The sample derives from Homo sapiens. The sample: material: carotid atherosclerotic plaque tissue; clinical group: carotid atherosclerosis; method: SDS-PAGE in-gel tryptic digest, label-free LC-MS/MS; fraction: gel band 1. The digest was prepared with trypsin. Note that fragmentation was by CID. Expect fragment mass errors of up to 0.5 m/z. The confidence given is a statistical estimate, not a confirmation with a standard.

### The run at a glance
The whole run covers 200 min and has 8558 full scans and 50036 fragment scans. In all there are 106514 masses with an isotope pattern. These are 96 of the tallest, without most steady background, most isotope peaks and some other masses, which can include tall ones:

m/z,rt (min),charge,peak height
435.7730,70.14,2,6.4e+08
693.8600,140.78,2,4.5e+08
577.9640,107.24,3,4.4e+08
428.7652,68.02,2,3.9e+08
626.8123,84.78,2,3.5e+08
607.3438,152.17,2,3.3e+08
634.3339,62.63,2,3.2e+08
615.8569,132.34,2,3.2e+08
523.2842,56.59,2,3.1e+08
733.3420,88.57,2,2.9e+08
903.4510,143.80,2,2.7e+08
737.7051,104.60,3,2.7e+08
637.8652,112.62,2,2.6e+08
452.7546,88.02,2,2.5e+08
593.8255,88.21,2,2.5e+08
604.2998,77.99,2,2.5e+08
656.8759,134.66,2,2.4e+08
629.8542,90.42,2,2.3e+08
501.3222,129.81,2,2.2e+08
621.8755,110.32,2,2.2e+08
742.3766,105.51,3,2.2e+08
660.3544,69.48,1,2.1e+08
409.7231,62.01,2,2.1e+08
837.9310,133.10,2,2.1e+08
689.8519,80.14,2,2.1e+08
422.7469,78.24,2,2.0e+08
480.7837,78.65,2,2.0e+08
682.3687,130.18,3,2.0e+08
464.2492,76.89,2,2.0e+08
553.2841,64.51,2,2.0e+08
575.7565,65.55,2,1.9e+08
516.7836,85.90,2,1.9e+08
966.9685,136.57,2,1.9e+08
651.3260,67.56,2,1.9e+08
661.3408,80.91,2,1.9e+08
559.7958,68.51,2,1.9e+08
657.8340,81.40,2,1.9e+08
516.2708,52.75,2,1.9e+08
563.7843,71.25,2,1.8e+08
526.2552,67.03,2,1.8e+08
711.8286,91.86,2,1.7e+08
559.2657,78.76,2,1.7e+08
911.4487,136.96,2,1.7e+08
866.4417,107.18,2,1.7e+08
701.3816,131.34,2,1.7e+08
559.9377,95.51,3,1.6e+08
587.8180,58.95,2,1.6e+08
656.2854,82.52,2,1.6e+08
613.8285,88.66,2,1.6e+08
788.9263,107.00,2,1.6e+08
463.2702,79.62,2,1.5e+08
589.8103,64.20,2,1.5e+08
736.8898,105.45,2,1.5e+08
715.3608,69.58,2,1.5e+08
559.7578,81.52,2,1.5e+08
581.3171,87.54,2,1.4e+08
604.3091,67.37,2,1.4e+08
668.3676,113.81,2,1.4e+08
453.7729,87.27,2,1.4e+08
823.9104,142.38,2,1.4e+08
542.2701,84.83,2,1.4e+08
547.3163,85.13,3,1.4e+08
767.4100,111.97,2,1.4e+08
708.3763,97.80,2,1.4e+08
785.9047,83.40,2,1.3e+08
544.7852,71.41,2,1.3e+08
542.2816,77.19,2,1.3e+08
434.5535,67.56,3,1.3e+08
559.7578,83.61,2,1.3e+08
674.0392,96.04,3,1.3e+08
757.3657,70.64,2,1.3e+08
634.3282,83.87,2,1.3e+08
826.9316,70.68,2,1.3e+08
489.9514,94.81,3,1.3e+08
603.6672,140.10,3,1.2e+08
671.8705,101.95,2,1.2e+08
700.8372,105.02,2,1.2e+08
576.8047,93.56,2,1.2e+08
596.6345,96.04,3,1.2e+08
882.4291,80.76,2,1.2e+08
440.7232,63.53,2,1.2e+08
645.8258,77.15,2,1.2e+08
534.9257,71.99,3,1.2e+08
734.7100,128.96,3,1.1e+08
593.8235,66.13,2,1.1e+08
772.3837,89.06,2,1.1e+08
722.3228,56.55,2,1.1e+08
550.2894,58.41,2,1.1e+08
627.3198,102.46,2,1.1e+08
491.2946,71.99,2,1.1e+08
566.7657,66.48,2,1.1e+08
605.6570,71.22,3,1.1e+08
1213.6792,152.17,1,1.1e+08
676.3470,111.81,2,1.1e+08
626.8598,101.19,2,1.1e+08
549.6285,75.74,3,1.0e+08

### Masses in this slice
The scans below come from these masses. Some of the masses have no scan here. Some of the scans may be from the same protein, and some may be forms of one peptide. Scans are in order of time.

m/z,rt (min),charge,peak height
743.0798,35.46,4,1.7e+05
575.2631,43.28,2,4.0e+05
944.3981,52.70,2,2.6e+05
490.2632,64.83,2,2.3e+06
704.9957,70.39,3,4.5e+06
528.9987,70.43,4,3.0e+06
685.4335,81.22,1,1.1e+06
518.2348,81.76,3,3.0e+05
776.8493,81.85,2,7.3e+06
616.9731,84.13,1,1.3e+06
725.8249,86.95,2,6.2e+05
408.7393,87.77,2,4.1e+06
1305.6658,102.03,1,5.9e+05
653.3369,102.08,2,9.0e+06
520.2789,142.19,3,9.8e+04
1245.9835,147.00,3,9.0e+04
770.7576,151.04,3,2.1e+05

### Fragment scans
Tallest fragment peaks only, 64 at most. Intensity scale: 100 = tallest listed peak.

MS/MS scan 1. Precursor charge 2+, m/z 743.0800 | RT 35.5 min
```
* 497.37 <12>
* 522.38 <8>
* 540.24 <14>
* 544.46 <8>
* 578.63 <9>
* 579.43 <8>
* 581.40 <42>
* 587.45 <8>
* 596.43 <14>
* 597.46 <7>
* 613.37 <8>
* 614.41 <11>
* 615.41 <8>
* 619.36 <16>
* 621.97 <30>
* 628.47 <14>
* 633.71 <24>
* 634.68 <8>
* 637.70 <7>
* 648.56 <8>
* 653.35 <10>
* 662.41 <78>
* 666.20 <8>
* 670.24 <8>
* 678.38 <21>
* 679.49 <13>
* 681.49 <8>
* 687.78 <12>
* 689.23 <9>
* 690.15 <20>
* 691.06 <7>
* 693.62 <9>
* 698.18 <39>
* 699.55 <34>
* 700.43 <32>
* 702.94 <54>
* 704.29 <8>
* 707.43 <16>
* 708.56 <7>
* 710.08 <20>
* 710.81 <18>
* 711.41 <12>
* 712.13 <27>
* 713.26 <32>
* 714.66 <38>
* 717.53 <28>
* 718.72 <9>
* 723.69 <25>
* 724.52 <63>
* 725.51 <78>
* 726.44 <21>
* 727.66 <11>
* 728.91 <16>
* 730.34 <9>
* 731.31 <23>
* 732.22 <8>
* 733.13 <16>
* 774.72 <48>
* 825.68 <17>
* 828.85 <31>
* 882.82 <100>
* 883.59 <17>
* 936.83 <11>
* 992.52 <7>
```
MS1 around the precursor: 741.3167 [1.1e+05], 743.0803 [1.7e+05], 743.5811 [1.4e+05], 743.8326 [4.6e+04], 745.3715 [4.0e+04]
Peptide: none found

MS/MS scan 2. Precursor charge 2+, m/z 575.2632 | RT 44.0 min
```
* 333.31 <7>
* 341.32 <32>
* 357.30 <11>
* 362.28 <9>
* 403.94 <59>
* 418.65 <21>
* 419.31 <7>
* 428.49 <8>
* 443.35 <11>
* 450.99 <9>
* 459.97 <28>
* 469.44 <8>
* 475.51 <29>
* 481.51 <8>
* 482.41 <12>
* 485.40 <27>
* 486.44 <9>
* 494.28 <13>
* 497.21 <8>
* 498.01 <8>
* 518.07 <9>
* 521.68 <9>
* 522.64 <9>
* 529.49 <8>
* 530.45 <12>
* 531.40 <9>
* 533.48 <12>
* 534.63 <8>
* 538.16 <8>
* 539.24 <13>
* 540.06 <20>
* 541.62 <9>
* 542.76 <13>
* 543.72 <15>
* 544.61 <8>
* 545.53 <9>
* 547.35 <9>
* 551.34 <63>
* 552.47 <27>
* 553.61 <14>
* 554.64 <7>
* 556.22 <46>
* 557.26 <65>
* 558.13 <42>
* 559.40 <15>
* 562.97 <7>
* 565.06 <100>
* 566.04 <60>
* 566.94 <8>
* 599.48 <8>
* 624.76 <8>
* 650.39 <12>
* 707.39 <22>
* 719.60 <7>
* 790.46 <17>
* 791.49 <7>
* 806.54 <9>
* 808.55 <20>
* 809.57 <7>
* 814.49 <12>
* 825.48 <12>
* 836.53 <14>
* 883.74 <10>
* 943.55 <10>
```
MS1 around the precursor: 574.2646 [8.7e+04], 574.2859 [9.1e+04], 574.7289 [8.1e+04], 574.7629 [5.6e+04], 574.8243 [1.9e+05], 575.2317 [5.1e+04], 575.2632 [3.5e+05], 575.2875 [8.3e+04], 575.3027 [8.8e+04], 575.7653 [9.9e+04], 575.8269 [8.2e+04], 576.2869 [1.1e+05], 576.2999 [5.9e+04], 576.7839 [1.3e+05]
Peptide: EALQ[+0.9840]GVGDM[+15.9949]GR
Assignment confidence: 99%
Peak identities: 443.35 b4; 475.51 y9^2; 494.28 y4; 551.34 y5; 552.47 y5 iso1; 599.48 b6; 650.39 y6; 707.39 y7; 836.53 y8

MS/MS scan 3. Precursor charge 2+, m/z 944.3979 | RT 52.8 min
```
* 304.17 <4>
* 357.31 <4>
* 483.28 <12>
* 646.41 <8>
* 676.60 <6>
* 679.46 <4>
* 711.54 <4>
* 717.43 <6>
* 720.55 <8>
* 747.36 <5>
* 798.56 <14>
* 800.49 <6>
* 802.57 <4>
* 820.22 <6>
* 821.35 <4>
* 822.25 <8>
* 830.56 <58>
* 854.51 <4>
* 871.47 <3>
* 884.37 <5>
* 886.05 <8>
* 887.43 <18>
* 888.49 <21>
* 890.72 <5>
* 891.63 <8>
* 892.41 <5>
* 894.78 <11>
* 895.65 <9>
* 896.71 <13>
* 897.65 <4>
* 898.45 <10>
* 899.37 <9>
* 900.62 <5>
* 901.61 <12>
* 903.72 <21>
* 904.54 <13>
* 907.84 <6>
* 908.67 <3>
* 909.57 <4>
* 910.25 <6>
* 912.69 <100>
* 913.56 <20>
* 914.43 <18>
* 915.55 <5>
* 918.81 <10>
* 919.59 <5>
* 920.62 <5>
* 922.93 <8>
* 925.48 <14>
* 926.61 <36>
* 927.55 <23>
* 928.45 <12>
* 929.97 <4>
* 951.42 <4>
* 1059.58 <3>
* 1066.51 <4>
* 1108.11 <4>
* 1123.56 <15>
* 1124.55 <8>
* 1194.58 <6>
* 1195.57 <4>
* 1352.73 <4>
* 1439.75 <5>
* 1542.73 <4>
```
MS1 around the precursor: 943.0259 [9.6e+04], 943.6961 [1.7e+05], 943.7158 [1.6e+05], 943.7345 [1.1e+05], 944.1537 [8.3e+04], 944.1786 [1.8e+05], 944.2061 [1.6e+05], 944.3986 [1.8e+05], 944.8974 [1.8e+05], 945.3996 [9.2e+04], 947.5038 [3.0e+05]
Peptide: VEGYSGTAGDSM[+15.9949]AYHNGR
Assignment confidence: 99%
Peak identities: 483.28 y4; 646.41 y5; 717.43 y6; 720.55 y14^2; 747.36 b8-H2O; 822.25 b9; 830.56 y16^2; 886.05 y17-H2O^2; 894.78 y17^2; 951.42 y8; 1066.51 y9; 1123.56 y10; 1124.55 y10 iso1; 1194.58 y11; 1195.57 y11 iso1; 1352.73 y13; 1439.75 y14; 1542.73 b15

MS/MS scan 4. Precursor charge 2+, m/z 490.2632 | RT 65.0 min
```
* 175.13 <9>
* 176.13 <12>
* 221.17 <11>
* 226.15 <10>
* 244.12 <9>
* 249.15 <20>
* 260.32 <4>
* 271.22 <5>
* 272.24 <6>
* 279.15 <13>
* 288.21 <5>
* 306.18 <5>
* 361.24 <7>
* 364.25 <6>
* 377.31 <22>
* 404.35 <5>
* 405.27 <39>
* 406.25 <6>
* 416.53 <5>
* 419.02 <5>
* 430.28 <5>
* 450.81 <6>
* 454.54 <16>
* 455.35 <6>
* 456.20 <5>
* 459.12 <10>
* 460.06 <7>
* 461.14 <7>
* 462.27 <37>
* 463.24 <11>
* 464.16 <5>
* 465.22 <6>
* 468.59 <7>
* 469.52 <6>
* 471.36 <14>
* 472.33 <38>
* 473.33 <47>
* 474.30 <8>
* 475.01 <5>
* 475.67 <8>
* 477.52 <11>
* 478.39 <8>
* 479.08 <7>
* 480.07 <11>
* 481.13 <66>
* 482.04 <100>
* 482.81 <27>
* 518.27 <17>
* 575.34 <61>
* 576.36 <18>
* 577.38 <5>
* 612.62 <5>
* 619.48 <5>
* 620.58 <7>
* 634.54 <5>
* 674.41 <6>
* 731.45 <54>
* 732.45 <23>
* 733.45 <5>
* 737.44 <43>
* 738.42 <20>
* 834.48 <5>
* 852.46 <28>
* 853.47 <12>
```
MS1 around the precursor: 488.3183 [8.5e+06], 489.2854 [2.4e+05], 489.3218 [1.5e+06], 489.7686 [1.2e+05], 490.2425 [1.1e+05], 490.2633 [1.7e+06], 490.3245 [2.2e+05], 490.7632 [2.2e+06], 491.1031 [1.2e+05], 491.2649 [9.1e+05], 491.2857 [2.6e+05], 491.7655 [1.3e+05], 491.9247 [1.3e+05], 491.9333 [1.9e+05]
Peptide: FTGVITQ[+0.9840]GR
Assignment confidence: 95%
Peak identities: 175.13 y1; 221.17 a2; 249.15 b2; 306.18 b3; 361.24 y3; 405.27 b4; 406.25 b4 iso1; 462.27 y4; 463.24 y4 iso1; 481.13 prec-H2O^2; 518.27 b5; 575.34 y5; 576.36 y5 iso1; 619.48 b6; 674.41 y6; 731.45 y7; 732.45 y7 iso1

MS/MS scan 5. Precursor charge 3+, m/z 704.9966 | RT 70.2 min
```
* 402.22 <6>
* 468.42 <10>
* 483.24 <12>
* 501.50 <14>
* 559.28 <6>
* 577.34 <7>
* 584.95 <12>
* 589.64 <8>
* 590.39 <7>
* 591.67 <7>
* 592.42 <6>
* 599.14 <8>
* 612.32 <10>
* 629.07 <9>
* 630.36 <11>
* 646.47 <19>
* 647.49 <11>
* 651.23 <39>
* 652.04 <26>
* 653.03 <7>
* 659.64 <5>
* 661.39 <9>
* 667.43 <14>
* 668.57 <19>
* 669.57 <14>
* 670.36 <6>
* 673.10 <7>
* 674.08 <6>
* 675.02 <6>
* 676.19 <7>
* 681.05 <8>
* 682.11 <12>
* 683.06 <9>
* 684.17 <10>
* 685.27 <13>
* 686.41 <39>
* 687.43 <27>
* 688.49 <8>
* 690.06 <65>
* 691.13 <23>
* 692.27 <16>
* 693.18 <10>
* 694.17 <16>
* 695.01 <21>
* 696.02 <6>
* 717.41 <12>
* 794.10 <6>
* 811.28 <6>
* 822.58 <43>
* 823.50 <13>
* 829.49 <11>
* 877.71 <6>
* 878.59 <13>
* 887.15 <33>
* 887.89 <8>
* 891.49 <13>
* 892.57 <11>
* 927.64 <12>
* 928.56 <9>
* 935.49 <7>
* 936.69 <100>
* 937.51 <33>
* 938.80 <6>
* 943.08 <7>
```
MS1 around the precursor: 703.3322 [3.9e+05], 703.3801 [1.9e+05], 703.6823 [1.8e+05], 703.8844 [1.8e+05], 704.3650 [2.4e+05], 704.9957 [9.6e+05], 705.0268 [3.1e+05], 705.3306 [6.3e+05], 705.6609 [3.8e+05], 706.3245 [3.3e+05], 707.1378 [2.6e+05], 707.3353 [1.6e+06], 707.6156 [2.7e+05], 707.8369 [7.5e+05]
Against scan 3, the neutral mass is about 225.19 Da heavier. Recurring here: that scan's y4, y5 and y6.
Peptide: LKVEGYSGTAGDSMAYHNGR
Assignment confidence: 99%
Peak identities: 468.42 b9^2 or y8^2; 483.24 y4; 646.47 y5; 717.41 y6; 794.10 y15^2; 822.58 y16^2; 887.15 y17^2; 936.69 y18^2

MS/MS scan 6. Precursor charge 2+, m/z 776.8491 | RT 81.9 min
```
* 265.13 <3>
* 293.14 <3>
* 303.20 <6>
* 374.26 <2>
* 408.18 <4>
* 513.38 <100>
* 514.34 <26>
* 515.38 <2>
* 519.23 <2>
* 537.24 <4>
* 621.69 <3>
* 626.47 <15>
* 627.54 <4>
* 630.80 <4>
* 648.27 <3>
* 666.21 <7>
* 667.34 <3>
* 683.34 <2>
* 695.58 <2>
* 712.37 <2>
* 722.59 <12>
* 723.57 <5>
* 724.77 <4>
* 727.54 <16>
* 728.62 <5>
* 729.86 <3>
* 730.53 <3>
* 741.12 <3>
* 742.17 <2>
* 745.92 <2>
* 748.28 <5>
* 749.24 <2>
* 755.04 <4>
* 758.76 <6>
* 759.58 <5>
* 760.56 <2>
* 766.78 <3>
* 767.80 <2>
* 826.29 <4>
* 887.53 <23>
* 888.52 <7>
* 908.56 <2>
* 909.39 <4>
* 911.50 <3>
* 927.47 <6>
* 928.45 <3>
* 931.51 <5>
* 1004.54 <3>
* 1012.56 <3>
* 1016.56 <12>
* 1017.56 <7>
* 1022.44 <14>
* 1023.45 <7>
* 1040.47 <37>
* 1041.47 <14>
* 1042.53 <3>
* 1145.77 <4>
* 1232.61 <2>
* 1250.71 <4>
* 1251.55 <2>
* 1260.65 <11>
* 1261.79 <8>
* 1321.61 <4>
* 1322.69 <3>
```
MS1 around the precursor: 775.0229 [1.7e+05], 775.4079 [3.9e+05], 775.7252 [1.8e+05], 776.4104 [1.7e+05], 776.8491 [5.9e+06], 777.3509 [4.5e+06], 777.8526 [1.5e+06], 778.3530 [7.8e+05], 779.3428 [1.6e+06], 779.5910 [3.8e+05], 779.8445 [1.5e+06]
Peptide: YEDEEC[+57.0215]TLPIAGR
Assignment confidence: 99%
Peak identities: 265.13 a2; 293.14 b2; 303.20 y3; 408.18 b3; 513.38 y5; 514.34 y5 iso1; 519.23 b4-H2O; 537.24 b4; 626.47 y6; 627.54 y6 iso1; 648.27 b5-H2O; 666.21 b5; 667.34 b5 iso1; 727.54 y7; 728.62 y7 iso1; 826.29 b6; 887.53 y8; 888.52 y8 iso1; 909.39 b7-H2O; 927.47 b7; 928.45 b7 iso1; 1016.56 y9; 1017.56 y9 iso1; 1022.44 b8-H2O; 1023.45 b8-H2O iso1; 1040.47 b8; 1041.47 b8 iso1; 1145.77 y10; 1232.61 b10-H2O; 1250.71 b10; 1251.55 b10 iso1; 1260.65 y11; 1261.79 y11 iso1; 1321.61 b11; 1322.69 b11 iso1

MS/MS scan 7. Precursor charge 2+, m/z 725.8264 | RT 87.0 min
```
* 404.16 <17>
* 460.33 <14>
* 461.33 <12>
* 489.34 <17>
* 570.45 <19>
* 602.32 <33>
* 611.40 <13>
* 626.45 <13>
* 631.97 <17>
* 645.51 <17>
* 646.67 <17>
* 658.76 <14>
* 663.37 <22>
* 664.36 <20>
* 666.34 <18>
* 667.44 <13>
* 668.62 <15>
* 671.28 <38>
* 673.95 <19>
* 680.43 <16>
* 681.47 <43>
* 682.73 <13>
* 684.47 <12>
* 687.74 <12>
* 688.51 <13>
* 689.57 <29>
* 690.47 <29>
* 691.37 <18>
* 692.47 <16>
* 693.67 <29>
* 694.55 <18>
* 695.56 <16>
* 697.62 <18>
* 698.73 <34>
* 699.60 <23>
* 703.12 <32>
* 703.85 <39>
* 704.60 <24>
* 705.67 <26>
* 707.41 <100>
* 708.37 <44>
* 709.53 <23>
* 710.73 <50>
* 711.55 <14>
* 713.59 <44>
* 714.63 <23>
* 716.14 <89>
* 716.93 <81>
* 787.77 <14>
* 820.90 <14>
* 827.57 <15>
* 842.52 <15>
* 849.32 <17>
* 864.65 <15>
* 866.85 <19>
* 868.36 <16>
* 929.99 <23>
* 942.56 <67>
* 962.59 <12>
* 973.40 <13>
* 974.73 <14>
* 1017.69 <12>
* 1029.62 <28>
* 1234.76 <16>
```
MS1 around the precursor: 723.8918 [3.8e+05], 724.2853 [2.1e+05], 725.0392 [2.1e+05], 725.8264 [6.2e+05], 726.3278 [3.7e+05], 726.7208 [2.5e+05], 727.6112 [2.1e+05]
Peptide: C[+57.0215]SC[+71.0371]SPGWIGDGIK
Assignment confidence: 45%
Next best: something else (55%)
Peak identities: 404.16 b3-H2O; 489.34 y5; 602.32 y6; 663.37 b6; 849.32 b7; 942.56 y9; 962.59 b8; 1029.62 y10

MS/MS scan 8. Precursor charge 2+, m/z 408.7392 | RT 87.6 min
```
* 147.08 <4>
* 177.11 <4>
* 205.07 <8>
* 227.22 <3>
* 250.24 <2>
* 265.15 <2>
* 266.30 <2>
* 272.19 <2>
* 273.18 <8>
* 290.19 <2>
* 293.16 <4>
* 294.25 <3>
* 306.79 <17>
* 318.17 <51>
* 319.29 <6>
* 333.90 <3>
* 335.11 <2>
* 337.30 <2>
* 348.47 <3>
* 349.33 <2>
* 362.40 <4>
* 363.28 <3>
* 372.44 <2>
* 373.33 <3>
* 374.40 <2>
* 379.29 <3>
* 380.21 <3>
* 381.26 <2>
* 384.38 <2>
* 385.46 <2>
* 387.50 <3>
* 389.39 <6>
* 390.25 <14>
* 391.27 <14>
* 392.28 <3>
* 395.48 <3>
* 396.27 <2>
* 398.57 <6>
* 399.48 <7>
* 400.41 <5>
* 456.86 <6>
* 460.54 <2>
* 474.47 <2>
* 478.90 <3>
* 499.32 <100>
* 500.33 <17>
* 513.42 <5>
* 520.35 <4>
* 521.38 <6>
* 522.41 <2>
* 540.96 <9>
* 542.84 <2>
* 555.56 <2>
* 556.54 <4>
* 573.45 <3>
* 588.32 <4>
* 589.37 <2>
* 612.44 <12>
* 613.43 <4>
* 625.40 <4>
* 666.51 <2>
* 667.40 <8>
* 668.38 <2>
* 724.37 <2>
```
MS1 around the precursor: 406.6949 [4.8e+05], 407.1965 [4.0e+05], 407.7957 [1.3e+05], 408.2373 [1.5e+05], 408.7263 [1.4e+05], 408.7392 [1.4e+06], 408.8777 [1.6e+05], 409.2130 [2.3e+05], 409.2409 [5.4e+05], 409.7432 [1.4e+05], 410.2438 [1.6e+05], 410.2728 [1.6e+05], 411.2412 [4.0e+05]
Peptide: no peptide assigned

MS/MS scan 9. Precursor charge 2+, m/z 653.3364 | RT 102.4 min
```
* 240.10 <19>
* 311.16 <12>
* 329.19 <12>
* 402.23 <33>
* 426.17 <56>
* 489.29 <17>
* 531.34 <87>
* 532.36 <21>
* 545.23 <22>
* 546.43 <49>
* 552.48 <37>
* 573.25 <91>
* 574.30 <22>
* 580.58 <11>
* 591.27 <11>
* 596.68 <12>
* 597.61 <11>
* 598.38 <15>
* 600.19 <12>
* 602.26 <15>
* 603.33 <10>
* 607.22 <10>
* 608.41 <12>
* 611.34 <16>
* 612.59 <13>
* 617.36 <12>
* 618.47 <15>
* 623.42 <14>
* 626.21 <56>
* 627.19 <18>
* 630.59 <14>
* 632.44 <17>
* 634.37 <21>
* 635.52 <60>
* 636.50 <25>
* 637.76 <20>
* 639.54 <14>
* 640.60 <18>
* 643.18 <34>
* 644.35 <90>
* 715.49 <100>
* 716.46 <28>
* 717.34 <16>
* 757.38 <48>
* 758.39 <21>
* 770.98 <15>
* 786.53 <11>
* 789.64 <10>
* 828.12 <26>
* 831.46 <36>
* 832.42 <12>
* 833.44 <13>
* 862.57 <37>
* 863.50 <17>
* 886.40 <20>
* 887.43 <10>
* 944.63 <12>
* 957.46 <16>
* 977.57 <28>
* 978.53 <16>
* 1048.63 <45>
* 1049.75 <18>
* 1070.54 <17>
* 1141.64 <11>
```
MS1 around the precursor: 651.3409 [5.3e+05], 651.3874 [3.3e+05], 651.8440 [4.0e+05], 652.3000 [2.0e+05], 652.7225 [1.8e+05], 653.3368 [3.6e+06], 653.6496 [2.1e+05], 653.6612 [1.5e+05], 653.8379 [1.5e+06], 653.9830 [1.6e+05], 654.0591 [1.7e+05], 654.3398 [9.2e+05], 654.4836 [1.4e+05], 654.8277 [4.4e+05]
Peptide: EQADFAIEALAK
Assignment confidence: 90%
Peak identities: 240.10 b2-H2O; 311.16 b3-H2O; 329.19 b3; 402.23 y4; 426.17 b4-H2O; 489.29 y9^2; 531.34 y5; 532.36 y5 iso1; 573.25 b5-H2O; 591.27 b5; 634.37 a6; 715.49 y7; 716.46 y7 iso1; 757.38 b7-H2O; 862.57 y8; 863.50 y8 iso1; 886.40 b8-H2O; 957.46 b9-H2O; 977.57 y9; 978.53 y9 iso1; 1048.63 y10; 1049.75 y10 iso1; 1070.54 b10-H2O; 1141.64 b11-H2O

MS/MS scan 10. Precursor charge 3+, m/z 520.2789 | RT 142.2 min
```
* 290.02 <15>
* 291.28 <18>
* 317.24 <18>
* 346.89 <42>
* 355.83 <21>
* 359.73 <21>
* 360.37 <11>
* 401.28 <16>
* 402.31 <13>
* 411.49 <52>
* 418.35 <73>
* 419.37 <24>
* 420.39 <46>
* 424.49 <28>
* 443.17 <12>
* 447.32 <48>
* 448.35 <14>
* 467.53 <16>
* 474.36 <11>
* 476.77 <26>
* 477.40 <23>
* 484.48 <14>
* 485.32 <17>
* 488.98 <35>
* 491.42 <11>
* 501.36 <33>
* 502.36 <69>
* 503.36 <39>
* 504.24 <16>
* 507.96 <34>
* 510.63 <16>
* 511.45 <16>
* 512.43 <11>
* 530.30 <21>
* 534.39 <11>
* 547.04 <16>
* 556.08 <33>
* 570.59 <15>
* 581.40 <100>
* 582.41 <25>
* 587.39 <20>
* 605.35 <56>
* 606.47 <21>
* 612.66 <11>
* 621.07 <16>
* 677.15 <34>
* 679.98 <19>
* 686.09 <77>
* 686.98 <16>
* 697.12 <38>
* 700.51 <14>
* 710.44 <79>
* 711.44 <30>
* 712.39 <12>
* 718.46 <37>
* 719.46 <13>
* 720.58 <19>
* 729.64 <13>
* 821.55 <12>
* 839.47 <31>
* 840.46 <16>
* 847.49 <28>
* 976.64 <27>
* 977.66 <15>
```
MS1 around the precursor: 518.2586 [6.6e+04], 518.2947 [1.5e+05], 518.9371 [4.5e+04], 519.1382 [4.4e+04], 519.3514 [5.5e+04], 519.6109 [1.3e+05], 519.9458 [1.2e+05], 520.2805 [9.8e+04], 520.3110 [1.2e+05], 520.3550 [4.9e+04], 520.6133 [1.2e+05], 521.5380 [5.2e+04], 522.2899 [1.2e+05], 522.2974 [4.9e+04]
Peptide: NRDLGREIEN[+0.9840]LTK
Assignment confidence: 45%
Next best: something else (55%)
Peak identities: 359.73 y6^2; 424.49 y7^2; 502.36 y8^2; 587.39 y10^2 or y5-H2O; 605.35 y5; 606.47 y5 iso1; 718.46 y6; 719.46 y6 iso1; 847.49 y7

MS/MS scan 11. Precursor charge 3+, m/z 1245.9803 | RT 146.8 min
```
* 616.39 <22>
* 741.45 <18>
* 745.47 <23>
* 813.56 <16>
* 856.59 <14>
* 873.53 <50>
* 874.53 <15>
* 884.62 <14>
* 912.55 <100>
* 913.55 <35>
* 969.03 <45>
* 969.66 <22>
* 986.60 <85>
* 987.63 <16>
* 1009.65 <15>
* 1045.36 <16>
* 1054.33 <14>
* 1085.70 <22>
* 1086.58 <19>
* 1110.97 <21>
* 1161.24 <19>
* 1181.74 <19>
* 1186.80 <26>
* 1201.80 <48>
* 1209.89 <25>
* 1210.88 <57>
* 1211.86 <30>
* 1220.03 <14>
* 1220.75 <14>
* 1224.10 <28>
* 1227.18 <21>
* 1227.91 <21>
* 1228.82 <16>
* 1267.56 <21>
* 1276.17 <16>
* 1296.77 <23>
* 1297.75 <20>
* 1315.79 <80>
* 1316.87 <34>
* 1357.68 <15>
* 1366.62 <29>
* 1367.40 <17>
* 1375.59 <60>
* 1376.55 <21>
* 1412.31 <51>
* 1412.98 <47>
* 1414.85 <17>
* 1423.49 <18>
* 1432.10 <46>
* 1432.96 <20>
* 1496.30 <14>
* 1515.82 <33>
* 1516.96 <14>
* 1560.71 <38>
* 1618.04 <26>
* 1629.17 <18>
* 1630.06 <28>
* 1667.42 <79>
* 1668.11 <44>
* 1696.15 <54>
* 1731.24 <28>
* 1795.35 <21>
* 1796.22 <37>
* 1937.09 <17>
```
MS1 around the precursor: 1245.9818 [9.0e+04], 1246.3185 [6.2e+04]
Peptide: VVEREEAVPEASPVTQ[+0.9840]AGASVITVETVIQENVGAQK
Assignment confidence: 70%
Next best: VVER[+0.9840]EEAVPEASPVTQAGASVITVETVIQENVGAQK (10%); something else (20%)
Peak identities (best match): 616.39 y6; 745.47 y7; 813.56 b7; 873.53 y8; 874.53 y8 iso1; 912.55 b8; 913.55 b8 iso1; 986.60 y9; 987.63 y9 iso1; 1009.65 b9; 1085.70 y10; 1086.58 y10 iso1; 1110.97 b22^2; 1186.80 y11; 1220.75 y24^2; 1296.77 b12; 1315.79 y12; 1316.87 y12 iso1; 1375.59 b27^2; 1412.98 y28^2; 1414.85 y13; 1423.49 b28-H2O^2; 1432.10 b28^2; 1496.30 b29^2; 1515.82 y14; 1516.96 y14 iso1; 1560.71 b30^2; 1618.04 b31^2 or y32-H2O^2; 1667.42 b32^2; 1696.15 b33^2; 1795.35 b35^2

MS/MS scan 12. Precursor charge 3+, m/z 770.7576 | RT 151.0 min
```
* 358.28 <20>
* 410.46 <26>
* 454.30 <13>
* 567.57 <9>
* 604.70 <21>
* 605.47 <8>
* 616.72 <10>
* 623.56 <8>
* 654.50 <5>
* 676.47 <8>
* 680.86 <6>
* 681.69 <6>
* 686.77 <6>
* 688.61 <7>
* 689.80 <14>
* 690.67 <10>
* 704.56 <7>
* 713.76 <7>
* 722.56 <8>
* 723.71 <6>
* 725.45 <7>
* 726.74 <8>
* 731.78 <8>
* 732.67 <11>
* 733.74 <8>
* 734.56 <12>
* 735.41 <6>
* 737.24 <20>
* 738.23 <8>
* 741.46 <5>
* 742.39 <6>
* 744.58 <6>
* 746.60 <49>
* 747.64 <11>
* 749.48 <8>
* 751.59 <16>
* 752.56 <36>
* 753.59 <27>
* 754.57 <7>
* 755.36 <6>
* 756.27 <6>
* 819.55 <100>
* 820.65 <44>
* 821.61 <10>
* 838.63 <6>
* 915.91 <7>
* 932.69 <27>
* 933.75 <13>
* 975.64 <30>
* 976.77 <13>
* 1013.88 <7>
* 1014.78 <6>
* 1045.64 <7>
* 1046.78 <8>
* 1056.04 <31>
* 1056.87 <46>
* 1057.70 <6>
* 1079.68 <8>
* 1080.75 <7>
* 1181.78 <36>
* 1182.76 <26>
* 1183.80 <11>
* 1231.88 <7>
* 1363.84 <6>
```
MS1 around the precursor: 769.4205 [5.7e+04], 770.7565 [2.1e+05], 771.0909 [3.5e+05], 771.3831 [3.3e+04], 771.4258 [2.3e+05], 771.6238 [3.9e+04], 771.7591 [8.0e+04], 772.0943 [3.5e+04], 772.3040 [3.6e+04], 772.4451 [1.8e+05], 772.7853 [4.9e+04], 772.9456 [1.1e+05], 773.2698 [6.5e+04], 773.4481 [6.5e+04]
Peptide: no reliable match

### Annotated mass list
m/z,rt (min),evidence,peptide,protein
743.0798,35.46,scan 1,unknown,-
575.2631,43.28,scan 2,EALQ[+0.9840]GVGDM[+15.9949]GR,SAA4
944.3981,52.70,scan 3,VEGYSGTAGDSM[+15.9949]AYHNGR,TNC
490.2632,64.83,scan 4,FTGVITQ[+0.9840]GR,AEBP1 (or a close relative)
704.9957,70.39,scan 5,LKVEGYSGTAGDSMAYHNGR,TNC
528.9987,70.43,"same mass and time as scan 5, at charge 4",LKVEGYSGTAGDSMAYHNGR,TNC
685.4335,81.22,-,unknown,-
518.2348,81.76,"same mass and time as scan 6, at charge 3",YEDEEC[+57.0215]TLPIAGR,FBN1
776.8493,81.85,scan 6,YEDEEC[+57.0215]TLPIAGR,FBN1
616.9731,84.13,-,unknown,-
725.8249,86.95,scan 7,C[+57.0215]SC[+71.0371]SPGWIGDGIK (only a guess),"FBN1, if the peptide is right"
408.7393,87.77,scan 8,unknown,-
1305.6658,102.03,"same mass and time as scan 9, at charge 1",EQADFAIEALAK,MYH9 (or a close relative)
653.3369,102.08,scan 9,EQADFAIEALAK,MYH9 (or a close relative)
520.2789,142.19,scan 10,NRDLGREIEN[+0.9840]LTK (only a guess),"FILIP1L, if the peptide is right"
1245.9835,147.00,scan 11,VVEREEAVPEASPVTQ[+0.9840]AGASVITVETVIQENVGAQK (site uncertain),EPB41L2
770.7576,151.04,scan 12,unknown,-

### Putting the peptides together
- Scans 3 and 5: 2 peptides of Tenascin (TNC, P24821). These scans cover residues 2101-2120 of its 2201 residues.